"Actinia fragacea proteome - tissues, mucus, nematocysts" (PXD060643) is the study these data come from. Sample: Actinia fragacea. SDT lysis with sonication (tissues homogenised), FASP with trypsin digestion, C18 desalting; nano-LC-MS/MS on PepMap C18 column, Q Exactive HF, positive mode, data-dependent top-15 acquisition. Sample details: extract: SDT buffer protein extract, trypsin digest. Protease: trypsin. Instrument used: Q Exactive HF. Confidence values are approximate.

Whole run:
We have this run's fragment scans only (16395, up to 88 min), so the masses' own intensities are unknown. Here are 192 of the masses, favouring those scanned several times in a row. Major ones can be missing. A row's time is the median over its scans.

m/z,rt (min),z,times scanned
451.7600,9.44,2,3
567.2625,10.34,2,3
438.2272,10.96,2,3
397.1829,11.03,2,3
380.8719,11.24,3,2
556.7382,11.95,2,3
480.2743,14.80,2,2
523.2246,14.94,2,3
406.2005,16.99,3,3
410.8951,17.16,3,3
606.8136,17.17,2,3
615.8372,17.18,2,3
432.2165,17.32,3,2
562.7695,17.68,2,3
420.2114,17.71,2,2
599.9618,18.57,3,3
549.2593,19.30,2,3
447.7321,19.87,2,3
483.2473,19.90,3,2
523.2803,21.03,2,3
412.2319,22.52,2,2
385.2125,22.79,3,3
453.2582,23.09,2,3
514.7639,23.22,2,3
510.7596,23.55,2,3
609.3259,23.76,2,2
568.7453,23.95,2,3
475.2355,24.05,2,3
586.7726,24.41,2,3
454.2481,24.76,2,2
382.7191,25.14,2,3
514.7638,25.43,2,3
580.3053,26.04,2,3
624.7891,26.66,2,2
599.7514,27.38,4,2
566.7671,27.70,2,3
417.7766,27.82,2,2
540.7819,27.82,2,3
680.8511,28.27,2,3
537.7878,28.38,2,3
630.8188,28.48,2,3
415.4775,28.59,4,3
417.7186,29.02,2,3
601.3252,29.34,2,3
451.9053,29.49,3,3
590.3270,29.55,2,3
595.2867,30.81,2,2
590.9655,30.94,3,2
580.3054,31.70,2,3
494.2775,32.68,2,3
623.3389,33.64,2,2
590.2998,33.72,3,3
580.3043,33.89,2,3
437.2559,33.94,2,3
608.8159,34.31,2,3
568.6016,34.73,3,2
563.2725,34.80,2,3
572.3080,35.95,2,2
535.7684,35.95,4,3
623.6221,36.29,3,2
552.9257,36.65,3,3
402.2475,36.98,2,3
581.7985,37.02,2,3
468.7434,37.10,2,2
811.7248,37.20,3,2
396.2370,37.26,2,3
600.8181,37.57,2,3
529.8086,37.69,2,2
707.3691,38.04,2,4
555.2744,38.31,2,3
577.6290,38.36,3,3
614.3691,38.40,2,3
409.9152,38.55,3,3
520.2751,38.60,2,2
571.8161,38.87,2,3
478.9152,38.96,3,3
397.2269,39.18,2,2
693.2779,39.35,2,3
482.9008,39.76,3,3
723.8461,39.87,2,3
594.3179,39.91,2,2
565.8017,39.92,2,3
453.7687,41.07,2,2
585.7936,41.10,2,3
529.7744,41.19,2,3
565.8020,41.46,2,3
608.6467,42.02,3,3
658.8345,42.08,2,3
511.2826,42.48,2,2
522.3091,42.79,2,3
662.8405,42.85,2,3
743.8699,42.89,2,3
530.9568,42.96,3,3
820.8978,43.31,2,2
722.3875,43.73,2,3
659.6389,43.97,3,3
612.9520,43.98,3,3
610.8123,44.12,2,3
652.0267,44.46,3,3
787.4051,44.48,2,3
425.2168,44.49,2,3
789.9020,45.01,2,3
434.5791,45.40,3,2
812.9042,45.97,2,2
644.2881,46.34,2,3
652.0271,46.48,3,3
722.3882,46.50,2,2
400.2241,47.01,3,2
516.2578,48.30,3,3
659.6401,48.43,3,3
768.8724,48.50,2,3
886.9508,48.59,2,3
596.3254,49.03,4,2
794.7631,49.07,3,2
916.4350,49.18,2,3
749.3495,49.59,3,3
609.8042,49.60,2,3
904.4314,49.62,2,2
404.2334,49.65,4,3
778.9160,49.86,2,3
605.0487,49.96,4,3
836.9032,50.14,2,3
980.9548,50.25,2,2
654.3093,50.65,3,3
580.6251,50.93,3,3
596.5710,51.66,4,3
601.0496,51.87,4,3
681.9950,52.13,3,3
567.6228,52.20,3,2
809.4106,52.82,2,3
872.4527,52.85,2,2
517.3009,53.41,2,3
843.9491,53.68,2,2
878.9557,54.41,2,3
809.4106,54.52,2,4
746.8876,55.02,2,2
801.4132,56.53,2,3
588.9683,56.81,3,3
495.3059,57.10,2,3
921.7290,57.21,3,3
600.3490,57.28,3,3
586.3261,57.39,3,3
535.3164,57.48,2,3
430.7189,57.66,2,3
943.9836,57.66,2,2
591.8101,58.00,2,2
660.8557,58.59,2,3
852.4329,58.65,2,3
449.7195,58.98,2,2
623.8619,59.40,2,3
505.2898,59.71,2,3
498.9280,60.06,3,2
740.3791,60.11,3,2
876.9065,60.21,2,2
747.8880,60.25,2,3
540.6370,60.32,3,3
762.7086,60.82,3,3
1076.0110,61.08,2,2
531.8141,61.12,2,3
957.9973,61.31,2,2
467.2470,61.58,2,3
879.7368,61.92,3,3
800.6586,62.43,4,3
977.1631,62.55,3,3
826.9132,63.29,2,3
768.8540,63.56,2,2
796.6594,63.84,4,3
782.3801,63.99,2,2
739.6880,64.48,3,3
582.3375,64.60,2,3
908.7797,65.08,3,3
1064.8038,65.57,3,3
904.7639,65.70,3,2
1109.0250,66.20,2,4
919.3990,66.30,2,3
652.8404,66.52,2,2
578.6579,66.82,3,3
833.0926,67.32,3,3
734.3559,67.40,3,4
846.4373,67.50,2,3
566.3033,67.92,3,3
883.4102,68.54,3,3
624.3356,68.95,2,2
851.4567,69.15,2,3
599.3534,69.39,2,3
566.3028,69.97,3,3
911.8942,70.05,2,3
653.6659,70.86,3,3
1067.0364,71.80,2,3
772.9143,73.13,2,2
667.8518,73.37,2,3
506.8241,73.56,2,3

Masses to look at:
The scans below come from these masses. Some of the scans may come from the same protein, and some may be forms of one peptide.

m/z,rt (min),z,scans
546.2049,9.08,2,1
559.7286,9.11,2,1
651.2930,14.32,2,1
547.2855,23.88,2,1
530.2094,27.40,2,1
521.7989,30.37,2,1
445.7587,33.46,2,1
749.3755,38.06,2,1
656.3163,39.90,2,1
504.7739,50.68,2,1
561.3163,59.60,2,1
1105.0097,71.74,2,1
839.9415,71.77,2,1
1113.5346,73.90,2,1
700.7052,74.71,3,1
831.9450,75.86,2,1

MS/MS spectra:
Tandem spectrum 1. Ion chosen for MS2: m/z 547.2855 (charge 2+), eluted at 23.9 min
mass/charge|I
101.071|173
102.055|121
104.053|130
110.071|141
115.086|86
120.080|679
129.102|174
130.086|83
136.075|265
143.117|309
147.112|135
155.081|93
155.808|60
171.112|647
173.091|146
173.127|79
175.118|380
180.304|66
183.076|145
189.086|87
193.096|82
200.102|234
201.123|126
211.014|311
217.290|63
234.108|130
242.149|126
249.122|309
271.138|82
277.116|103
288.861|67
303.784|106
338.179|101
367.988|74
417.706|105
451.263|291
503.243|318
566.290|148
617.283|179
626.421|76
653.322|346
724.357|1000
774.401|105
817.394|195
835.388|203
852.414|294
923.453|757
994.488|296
Peak identities:
- imm Q, 101.071
- imm Y, 136.075
- a2, 143.117
- b2, 171.112
- y1, 175.118
- AQ internal, 200.102
- b3, 242.149
- AAQ internal, 271.138
- y2, 338.179
- y7-H2O++, 417.706
- y3, 451.263
- y4, 566.290
- y5, 653.322
- y6, 724.357
- y7-NH3, 835.388
- y7, 852.414
- y8, 923.453
- y9, 994.488
Peptide: VAAQASDLYR (99%)

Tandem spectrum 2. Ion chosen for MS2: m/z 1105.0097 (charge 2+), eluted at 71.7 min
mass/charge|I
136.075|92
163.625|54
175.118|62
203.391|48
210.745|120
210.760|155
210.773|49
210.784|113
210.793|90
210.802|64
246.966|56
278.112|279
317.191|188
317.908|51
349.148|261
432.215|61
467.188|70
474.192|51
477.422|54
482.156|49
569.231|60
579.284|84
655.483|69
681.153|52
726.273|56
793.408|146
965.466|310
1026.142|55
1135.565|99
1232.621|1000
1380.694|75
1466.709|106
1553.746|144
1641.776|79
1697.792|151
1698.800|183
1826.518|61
Peak identities:
- imm Y, 136.075
- y1, 175.118
- b2, 278.112
- y3, 317.191
- b3, 349.148
- y4, 432.215
- b5, 569.231
- y5, 579.284
- b7-NH3, 726.273
- y7, 793.408
- y9, 965.466
- y11, 1135.565
- y12, 1232.621
- y14, 1466.709
- y15, 1553.746
- y17, 1697.792
- y17 13C, 1698.800
Peptide: YNAYGSSSFPGIGDTLFDAAR (99%)

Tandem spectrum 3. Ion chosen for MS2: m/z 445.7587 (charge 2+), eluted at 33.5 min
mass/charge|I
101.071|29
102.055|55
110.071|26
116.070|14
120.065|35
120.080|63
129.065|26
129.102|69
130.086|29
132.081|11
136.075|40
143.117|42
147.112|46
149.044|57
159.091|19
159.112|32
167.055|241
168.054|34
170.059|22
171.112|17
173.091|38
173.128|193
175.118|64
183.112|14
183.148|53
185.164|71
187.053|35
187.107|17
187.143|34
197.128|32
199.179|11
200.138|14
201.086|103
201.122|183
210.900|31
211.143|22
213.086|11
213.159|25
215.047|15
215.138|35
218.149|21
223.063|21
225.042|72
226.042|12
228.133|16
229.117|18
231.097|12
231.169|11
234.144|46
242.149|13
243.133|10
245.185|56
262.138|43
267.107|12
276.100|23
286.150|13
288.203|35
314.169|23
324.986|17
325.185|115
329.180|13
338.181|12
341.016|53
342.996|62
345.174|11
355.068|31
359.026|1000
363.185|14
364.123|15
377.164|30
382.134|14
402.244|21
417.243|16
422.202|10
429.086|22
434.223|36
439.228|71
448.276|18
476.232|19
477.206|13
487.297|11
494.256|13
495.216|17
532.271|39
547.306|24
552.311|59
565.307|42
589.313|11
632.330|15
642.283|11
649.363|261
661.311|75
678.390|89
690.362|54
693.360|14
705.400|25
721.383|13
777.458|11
Peak identities:
- a2, 101.071
- b2, 129.065
- imm Y, 136.075
- y1, 175.118
- b3, 242.149
- y5++, 325.185
- y2, 338.181
- y7++, 417.243
- y3-NH3, 422.202
- y3, 439.228
- y4, 552.311
- y5, 649.363
Peptide: GALPITYR (99%)

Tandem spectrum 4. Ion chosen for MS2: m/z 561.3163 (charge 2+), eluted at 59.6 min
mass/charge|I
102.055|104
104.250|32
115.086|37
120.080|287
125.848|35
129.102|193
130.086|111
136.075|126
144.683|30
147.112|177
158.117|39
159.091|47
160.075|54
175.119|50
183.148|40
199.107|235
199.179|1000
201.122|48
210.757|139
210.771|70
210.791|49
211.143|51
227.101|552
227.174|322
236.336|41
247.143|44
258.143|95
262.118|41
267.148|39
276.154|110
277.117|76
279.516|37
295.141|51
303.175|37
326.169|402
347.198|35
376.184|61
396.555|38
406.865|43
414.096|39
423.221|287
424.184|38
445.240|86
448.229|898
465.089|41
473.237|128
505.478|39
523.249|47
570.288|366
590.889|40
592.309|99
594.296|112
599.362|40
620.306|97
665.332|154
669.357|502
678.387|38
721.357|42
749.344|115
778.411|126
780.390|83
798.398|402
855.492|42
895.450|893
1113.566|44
Peak identities:
- imm E, 102.055
- imm F, 120.080
- y1-H2O, 129.102
- y1-NH3, 130.086
- y1, 147.112
- LP-CO internal, 183.148
- PE-CO internal, 199.107
- a2, 199.179
- LP internal, 211.143
- PE internal, 227.101
- b2, 227.174
- VF internal, 247.143
- y2-H2O, 258.143
- FF-CO internal, 267.148
- y2, 276.154
- FE internal, 277.117
- FF internal, 295.141
- PEV internal, 326.169
- EVF internal, 376.184
- y3, 423.221
- FFE internal, 424.184
- y7++, 448.229
- PEVF internal, 473.237
- EVFF internal, 523.249
- y4, 570.288
- PEVFF internal, 620.306
- y5, 669.357
- PEVFFE internal, 749.344
- y6-H2O, 780.390
- y6, 798.398
- y7, 895.450
Peptide: ILPEVFFEK (99%)

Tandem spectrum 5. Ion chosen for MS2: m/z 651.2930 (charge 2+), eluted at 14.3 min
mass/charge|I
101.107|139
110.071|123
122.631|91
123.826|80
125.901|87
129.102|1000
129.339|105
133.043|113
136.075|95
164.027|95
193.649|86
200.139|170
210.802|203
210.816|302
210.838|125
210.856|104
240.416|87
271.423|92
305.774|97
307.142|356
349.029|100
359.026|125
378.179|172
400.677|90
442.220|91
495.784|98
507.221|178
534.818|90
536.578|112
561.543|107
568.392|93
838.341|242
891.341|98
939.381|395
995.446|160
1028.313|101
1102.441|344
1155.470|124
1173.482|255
Peak identities:
- a1, 101.107
- y1-H2O, 129.102
- imm C(cam), 133.043
- imm Y, 136.075
- b2, 200.139
- y2, 307.142
- y3, 378.179
- y4, 507.221
- y7, 838.341
- y8, 939.381
- b9, 995.446
- y9, 1102.441
- b10, 1155.470
- y10, 1173.482
Peptide: KAYTEAMEAC(cam)K (90%)

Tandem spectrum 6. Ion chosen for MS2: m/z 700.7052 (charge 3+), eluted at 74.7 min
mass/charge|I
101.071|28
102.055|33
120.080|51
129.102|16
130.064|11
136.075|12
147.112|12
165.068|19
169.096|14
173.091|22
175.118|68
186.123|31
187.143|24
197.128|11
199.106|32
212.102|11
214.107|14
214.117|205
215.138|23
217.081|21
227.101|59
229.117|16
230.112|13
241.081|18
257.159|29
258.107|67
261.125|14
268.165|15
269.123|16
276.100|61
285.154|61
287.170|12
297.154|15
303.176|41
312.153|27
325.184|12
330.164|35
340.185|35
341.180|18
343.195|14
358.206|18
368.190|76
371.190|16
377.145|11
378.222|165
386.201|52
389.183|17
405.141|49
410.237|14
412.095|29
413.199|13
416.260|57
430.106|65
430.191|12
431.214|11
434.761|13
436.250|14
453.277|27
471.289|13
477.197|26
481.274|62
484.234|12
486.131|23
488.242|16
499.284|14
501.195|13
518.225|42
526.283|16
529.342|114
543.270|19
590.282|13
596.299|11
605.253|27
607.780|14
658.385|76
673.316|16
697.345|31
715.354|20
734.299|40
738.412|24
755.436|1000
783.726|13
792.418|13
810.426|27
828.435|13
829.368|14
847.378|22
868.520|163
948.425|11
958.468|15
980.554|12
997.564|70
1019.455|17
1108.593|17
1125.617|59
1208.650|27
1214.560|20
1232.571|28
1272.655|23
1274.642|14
Peak identities:
- imm Q, 101.071
- imm E, 102.055
- AT internal, 173.091
- y1, 175.118
- a3, 186.123
- TI-CO internal, 187.143
- TI-H2O internal, 197.128
- PE-CO internal, 199.106
- b3, 214.117
- TI internal, 215.138
- DT internal, 217.081
- PE internal, 227.101
- ID internal, 229.117
- QE-CO internal, 230.112
- a4, 257.159
- QE internal, 258.107
- LM(ox) internal, 261.125
- M(ox)Q internal, 276.100
- b4, 285.154
- y2, 303.176
- TID-H2O internal, 312.153
- TID internal, 330.164
- ELP internal, 340.185
- a5, 358.206
- b5-H2O, 368.190
- QEL internal, 371.190
- y6++, 378.222
- b5, 386.201
- LM(ox)Q internal, 389.183
- M(ox)QE internal, 405.141
- y3, 416.260
- TIDT internal, 431.214
- y7++, 434.761
- a6, 471.289
- DTLM(ox) internal, 477.197
- b6-H2O, 481.274
- b6, 499.284
- LM(ox)QE internal, 518.225
- y4, 529.342
- b7-H2O, 596.299
- y5, 658.385
- b8-H2O, 697.345
- b8, 715.354
- y6-NH3, 738.412
- y6, 755.436
- b9-H2O, 810.426
- b9, 828.435
- y7, 868.520
- y8, 997.564
- y9-NH3, 1108.593
- y9, 1125.617
- y10-CH4SO, 1208.650
- b12-H2O, 1214.560
- b12, 1232.571
- y10, 1272.655
Peptide: GGVATIDTLM(ox)QELPELLQR (99%)

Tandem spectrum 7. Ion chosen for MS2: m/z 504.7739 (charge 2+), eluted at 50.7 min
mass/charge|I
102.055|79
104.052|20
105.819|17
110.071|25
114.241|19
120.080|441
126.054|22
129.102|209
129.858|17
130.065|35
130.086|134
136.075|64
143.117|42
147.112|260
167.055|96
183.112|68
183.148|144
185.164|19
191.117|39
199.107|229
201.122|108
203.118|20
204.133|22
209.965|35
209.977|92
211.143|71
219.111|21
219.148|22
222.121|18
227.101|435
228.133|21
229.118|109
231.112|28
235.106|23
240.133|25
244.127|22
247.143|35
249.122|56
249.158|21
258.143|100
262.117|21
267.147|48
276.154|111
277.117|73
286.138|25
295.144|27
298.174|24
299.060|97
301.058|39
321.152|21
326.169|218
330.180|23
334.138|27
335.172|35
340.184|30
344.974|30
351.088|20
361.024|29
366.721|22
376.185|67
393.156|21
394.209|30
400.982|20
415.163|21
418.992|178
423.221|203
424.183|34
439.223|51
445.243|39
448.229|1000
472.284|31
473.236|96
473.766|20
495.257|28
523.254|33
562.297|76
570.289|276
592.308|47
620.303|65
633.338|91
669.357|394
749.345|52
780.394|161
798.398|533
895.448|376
Relative to scan 4, the neutral mass is about 113.08 Da lighter. Shared peaks include that scan's y1, y2, y3, y4, y5, y6, y7 and y7++.
Peak identities:
- imm E, 102.055
- imm F, 120.080
- y1-H2O, 129.102
- y1-NH3, 130.086
- y1, 147.112
- a2, 183.148
- PE-CO internal, 199.107
- EV-CO internal, 201.122
- b2, 211.143
- VF-CO internal, 219.148
- PE internal, 227.101
- EV internal, 229.118
- VF internal, 247.143
- FE-CO internal, 249.122
- y2-H2O, 258.143
- FF-CO internal, 267.147
- y2, 276.154
- FE internal, 277.117
- FF internal, 295.144
- PEV internal, 326.169
- b3, 340.184
- EVF internal, 376.185
- VFF internal, 394.209
- y3, 423.221
- FFE internal, 424.183
- y7-H2O++, 439.223
- y7++, 448.229
- PEVF internal, 473.236
- EVFF internal, 523.254
- y4, 570.289
- PEVFF internal, 620.303
- y5, 669.357
- PEVFFE internal, 749.345
- y6-H2O, 780.394
- y6, 798.398
- y7, 895.448
Peptide: LPEVFFEK (99%)

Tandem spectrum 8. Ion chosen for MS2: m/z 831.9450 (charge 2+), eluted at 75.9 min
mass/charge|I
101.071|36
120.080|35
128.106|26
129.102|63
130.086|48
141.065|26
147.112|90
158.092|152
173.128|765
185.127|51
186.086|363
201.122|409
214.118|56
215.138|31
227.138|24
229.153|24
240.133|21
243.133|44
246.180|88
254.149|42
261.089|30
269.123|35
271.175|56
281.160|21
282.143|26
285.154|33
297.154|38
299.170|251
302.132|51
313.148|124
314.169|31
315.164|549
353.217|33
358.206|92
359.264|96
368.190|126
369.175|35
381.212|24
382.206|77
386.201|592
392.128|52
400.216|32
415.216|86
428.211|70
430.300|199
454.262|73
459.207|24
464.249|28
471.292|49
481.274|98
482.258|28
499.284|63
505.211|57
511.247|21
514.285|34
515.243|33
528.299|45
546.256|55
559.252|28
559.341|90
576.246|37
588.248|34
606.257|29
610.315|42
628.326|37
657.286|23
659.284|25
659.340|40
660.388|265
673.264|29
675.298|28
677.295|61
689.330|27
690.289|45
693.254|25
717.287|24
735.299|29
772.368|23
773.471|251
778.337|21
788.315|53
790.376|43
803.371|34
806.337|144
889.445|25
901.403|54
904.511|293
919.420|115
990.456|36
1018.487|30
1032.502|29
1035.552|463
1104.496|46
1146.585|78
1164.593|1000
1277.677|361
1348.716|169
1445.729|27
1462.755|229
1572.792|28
Peak identities:
- y1-H2O, 129.102
- y1-NH3, 130.086
- y1, 147.112
- NA-CO internal, 158.092
- a2, 173.128
- AI internal, 185.127
- NA internal, 186.086
- b2, 201.122
- VN internal, 214.118
- IT internal, 215.138
- y2-NH3, 229.153
- IE internal, 243.133
- y2, 246.180
- EM internal, 261.089
- VNA internal, 285.154
- b3-H2O, 297.154
- NAI internal, 299.170
- TEA internal, 302.132
- AIE internal, 314.169
- b3, 315.164
- a4, 358.206
- y3, 359.264
- b4-H2O, 368.190
- b4-NH3, 369.175
- b4, 386.201
- EMM internal, 392.128
- ITEA internal, 415.216
- NAIE internal, 428.211
- y4, 430.300
- a5, 471.292
- b5-H2O, 481.274
- b5-NH3, 482.258
- b5, 499.284
- IEMM internal, 505.211
- y5, 559.341
- b6-H2O, 610.315
- b6, 628.326
- y6, 660.388
- y7, 773.471
- y8, 904.511
- y9, 1035.552
- y10-H2O, 1146.585
- y10, 1164.593
- y11, 1277.677
- y12, 1348.716
- y13-NH3, 1445.729
- y13, 1462.755
Peptide: TVNAIEMMITEALVK (99%)

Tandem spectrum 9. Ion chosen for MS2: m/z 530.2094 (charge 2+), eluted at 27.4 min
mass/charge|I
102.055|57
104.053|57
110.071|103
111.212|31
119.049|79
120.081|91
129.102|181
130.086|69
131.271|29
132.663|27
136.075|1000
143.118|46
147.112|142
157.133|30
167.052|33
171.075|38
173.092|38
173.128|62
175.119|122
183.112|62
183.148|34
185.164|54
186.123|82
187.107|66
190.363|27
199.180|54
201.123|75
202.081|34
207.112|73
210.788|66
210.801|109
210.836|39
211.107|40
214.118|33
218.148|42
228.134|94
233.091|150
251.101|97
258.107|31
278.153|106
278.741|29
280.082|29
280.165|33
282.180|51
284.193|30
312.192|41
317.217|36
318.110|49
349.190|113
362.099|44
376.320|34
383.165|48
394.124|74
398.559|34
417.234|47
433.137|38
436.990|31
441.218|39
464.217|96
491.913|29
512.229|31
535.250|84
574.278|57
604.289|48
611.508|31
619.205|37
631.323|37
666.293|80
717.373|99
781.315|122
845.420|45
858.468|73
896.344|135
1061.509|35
Peak identities:
- imm M, 104.053
- y1-H2O, 129.102
- y1-NH3, 130.086
- imm Y, 136.075
- y1, 147.112
- a2, 251.101
- ADA internal, 258.107
- y2, 278.153
- DMA internal, 318.110
- y3, 349.190
- DDM internal, 362.099
- b3, 394.124
- DDMA internal, 433.137
- y4, 464.217
- y5, 535.250
- y6, 666.293
- y7, 781.315
- y8, 896.344
Peptide: YDDMADAMK (99%)

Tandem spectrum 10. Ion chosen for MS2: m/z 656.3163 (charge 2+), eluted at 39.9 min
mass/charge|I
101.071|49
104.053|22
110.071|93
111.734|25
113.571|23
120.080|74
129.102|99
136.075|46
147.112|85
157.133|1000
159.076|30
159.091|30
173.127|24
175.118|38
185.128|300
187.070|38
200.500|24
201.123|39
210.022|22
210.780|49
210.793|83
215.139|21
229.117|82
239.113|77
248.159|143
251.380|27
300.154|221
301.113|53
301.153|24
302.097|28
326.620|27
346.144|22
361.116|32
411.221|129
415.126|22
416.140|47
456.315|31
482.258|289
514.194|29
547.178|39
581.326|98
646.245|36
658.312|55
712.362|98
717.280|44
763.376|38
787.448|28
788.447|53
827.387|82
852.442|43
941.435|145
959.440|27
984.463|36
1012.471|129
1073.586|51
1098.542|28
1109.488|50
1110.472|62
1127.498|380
Peak identities:
- imm M, 104.053
- y1-H2O, 129.102
- imm Y, 136.075
- y1, 147.112
- a2, 157.133
- DA-CO internal, 159.076
- b2, 185.128
- DA internal, 187.070
- ID-CO internal, 201.123
- ID internal, 229.117
- y2, 248.159
- b3, 300.154
- DAN internal, 301.113
- DMV internal, 346.144
- NDM internal, 361.116
- y3, 411.221
- DAND internal, 416.140
- y4, 482.258
- y5, 581.326
- y6, 712.362
- y7, 827.387
- y8, 941.435
- y9, 1012.471
- y10-H2O, 1109.488
- y10-NH3, 1110.472
- y10, 1127.498
Peptide: AIDANDMVAYTK (99%)

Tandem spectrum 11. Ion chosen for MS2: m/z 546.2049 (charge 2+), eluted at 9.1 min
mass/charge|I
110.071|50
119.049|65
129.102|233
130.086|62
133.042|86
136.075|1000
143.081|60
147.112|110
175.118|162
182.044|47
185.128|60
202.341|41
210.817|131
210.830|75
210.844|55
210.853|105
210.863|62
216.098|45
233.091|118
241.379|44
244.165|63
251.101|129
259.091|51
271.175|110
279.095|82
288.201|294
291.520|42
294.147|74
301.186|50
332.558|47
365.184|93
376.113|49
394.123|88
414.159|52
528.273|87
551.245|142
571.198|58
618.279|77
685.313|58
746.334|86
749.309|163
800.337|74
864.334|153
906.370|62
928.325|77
Against scan 9, this peptide measures about 31.99 Da heavier. Recurring here: that scan's b3 and y1. Moved by the same mass: that scan's y8 to 928.325.
Peak identities:
- y1-H2O, 129.102
- y1-NH3, 130.086
- imm Y, 136.075
- y1, 147.112
- a2, 251.101
- b2, 279.095
- y2, 294.147
- y3-CH4SO, 301.186
- y3, 365.184
- b3-H2O, 376.113
- b3, 394.123
- y5, 551.245
- y7-CH4SO, 749.309
- y8-CH4SO, 864.334
- y8, 928.325
Peptide: YDDM(ox)ADAM(ox)K (99%)

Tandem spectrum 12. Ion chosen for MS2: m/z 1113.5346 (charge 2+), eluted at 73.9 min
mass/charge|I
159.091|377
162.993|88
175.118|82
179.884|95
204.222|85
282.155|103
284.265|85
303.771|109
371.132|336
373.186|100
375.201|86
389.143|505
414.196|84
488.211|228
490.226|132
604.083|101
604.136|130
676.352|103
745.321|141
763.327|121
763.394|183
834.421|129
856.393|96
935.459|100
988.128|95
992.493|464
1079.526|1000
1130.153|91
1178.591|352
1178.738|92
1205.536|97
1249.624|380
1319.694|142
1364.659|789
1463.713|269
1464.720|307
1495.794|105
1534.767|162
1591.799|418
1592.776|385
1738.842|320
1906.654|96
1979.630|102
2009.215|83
Peak identities:
- imm W, 159.091
- y1, 175.118
- b3-H2O, 371.132
- SWV internal, 373.186
- VFGA internal, 375.201
- b3, 389.143
- b4, 488.211
- y6, 676.352
- b7-H2O, 745.321
- b7, 763.327
- y7, 763.394
- y8, 834.421
- y9, 935.459
- y10, 992.493
- y11, 1079.526
- y12, 1178.591
- y13, 1249.624
- y14, 1364.659
- y15, 1463.713
- y15 13C, 1464.720
- y16, 1534.767
- y17, 1591.799
- y18, 1738.842
Peptide: DSWVFGAVDAVSGTASTSEIAR (99%)

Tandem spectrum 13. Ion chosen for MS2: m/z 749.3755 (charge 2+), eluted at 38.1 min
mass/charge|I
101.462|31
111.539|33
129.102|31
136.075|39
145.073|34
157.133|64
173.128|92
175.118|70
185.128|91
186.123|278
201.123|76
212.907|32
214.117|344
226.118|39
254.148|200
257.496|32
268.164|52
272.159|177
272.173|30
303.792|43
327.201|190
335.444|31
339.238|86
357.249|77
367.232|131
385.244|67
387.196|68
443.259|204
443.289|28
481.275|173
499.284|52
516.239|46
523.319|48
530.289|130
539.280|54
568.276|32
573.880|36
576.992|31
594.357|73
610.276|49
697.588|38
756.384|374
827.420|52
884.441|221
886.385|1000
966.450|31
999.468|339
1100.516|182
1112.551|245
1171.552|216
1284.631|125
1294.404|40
Peak identities:
- IA-CO internal, 157.133
- y1, 175.118
- IA internal, 185.128
- a2, 186.123
- b2, 214.117
- IPG internal, 268.164
- b3, 327.201
- VIAT internal, 385.244
- y3, 387.196
- b5-H2O, 481.275
- b5, 499.284
- y4, 516.239
- b6-H2O, 594.357
- y8, 886.385
- y9, 999.468
- y10, 1100.516
- y11, 1171.552
- y12, 1284.631
Peptide: NVIATIPGSEEPDR (90%)

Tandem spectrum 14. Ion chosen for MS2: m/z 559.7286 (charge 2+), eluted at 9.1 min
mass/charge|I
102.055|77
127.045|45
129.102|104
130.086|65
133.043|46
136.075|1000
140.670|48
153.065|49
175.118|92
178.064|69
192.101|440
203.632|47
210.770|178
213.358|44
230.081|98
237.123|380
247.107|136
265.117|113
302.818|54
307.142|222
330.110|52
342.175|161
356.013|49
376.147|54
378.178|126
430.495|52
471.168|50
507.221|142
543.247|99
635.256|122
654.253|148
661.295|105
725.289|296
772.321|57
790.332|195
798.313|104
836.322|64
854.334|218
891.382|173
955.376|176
Compared with scan 5, the neutral mass is about 183.13 Da lighter. The peaks in common include that scan's y2, y3 and y4.
Peak identities:
- imm E, 102.055
- y1-H2O, 129.102
- y1-NH3, 130.086
- imm C(cam), 133.043
- imm Y, 136.075
- a2, 237.123
- b2-H2O, 247.107
- b2, 265.117
- y2, 307.142
- b3-H2O, 376.147
- y3, 378.178
- y4, 507.221
- y5, 654.253
- y6-CH4SO, 661.295
- y6, 725.289
- y7-CH4SO, 790.332
- y7-H2O, 836.322
- y7, 854.334
- y8-CH4SO, 891.382
- y8, 955.376
Peptide: YTEAM(ox)EAC(cam)K (99%)

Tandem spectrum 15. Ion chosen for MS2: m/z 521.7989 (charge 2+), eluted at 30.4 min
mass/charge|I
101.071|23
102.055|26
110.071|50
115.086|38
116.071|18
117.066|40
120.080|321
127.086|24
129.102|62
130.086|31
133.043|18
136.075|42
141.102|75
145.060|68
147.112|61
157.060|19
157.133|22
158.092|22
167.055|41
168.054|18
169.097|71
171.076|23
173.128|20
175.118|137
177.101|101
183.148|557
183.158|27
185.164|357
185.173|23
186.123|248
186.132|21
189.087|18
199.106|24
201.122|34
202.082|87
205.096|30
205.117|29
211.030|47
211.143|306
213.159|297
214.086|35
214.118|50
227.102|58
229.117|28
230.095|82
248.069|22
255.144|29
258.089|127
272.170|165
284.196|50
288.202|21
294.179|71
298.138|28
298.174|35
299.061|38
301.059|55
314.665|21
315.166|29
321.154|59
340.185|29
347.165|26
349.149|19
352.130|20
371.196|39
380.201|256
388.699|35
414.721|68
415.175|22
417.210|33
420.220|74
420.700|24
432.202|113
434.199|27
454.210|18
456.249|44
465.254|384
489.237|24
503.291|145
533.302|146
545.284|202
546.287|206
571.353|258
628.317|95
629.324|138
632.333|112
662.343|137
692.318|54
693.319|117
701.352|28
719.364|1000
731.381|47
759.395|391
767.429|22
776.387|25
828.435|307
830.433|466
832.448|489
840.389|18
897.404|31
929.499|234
Peak identities:
- imm Q, 101.071
- imm E, 102.055
- y1-NH3, 158.092
- y1, 175.118
- a2, 183.148
- b2, 211.143
- y2, 288.202
- PIS internal, 298.174
- y8-H2O++, 456.249
- y8++, 465.254
- y4, 503.291
- y5, 632.333
- y6-H2O, 701.352
- y6, 719.364
- y7, 832.448
- y8, 929.499
Peptide: LPISESQIR (99%)

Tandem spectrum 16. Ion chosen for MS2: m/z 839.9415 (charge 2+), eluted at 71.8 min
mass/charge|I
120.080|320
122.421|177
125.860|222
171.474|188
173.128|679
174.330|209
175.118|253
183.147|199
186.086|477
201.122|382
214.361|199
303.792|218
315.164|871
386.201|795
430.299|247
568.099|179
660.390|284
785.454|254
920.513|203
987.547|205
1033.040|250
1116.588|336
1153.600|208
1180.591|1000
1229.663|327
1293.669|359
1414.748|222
Relative to scan 8, the neutral mass is about 15.99 Da heavier. Shared peaks include scan 8's b2, b3, b4, y4 and y6. Shifted by that mass: scan 8's y8 to 920.513, y10 to 1180.591, y11 to 1293.669.
Peak identities:
- a2, 173.128
- NA internal, 186.086
- b2, 201.122
- b3, 315.164
- b4, 386.201
- y4, 430.299
- y6, 660.390
- y8, 920.513
- y9-CH4SO, 987.547
- y10-CH4SO, 1116.588
- y10, 1180.591
- y11, 1293.669
- y13-CH4SO, 1414.748
Peptide: TVNAIEMM(ox)ITEALVK (90%) or TVNAIEM(ox)MITEALVK (10%)
The peaks do not settle the modification site.

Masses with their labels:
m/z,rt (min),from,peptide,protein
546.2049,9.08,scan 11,YDDM(ox)ADAM(ox)K,14-3-3-like protein 2 (A0A6P8H7Y1)
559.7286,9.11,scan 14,YTEAM(ox)EAC(cam)K,14-3-3-like protein 2 (A0A6P8H7Y1)
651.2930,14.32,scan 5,KAYTEAMEAC(cam)K,14-3-3-like protein 2 (A0A6P8H7Y1)
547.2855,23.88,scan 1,VAAQASDLYR,Programmed cell death 6-interacting protein-like (A0A6P8IB78)
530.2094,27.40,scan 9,YDDMADAMK,14-3-3-like protein 2 (A0A6P8H7Y1)
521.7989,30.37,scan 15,LPISESQIR,Programmed cell death 6-interacting protein-like (A0A6P8IB78)
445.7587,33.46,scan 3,GALPITYR,glutamate carboxypeptidase II (A0A6P8HBS9)
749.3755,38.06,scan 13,NVIATIPGSEEPDR,Aminopeptidase NAALADL1-like (A0A6P8HXE0)
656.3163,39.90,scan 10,AIDANDMVAYTK,Deoxynucleoside triphosphate triphosphohydrolase SAMHD1-like (A0A6P8I7M4)
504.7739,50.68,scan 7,LPEVFFEK,Deoxynucleoside triphosphate triphosphohydrolase SAMHD1-like (A0A6P8I7M4)
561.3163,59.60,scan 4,ILPEVFFEK,Deoxynucleoside triphosphate triphosphohydrolase SAMHD1-like (A0A6P8I7M4)
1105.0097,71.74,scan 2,YNAYGSSSFPGIGDTLFDAAR,glutamate carboxypeptidase II (A0A6P8HBS9)
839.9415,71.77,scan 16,TVNAIEMM(ox)ITEALVK (site uncertain),Deoxynucleoside triphosphate triphosphohydrolase SAMHD1-like (A0A6P8I7M4)
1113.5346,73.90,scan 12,DSWVFGAVDAVSGTASTSEIAR,glutamate carboxypeptidase II (A0A6P8HBS9)
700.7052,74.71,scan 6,GGVATIDTLM(ox)QELPELLQR,Programmed cell death 6-interacting protein-like (A0A6P8IB78)
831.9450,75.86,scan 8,TVNAIEMMITEALVK,Deoxynucleoside triphosphate triphosphohydrolase SAMHD1-like (A0A6P8I7M4)

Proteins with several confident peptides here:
- Scans 1, 6 and 15: 3 peptides of Programmed cell death 6-interacting protein-like (LOC116298363, A0A6P8IB78, Actinia tenebrosa). These scans cover residues 80-88, 213-222 and 428-446 of its 831 residues.
- Scans 2, 3 and 12: 3 peptides of glutamate carboxypeptidase II (LOC116287417, A0A6P8HBS9, Actinia tenebrosa). These scans cover residues 338-345, 393-414 and 712-732 of its 769 residues.
- Scans 4, 7, 8, 10 and 16: 4 peptides of Deoxynucleoside triphosphate triphosphohydrolase SAMHD1-like (LOC116299487, A0A6P8I7M4, Actinia tenebrosa). These scans cover residues 49-63, 83-94 and 210-218 of its 260 residues.
- Scans 5, 9, 11 and 14: 3 peptides of 14-3-3-like protein 2 (LOC116286467, A0A6P8H7Y1, Actinia tenebrosa). These scans cover residues 21-29 and 149-159 of its 242 residues.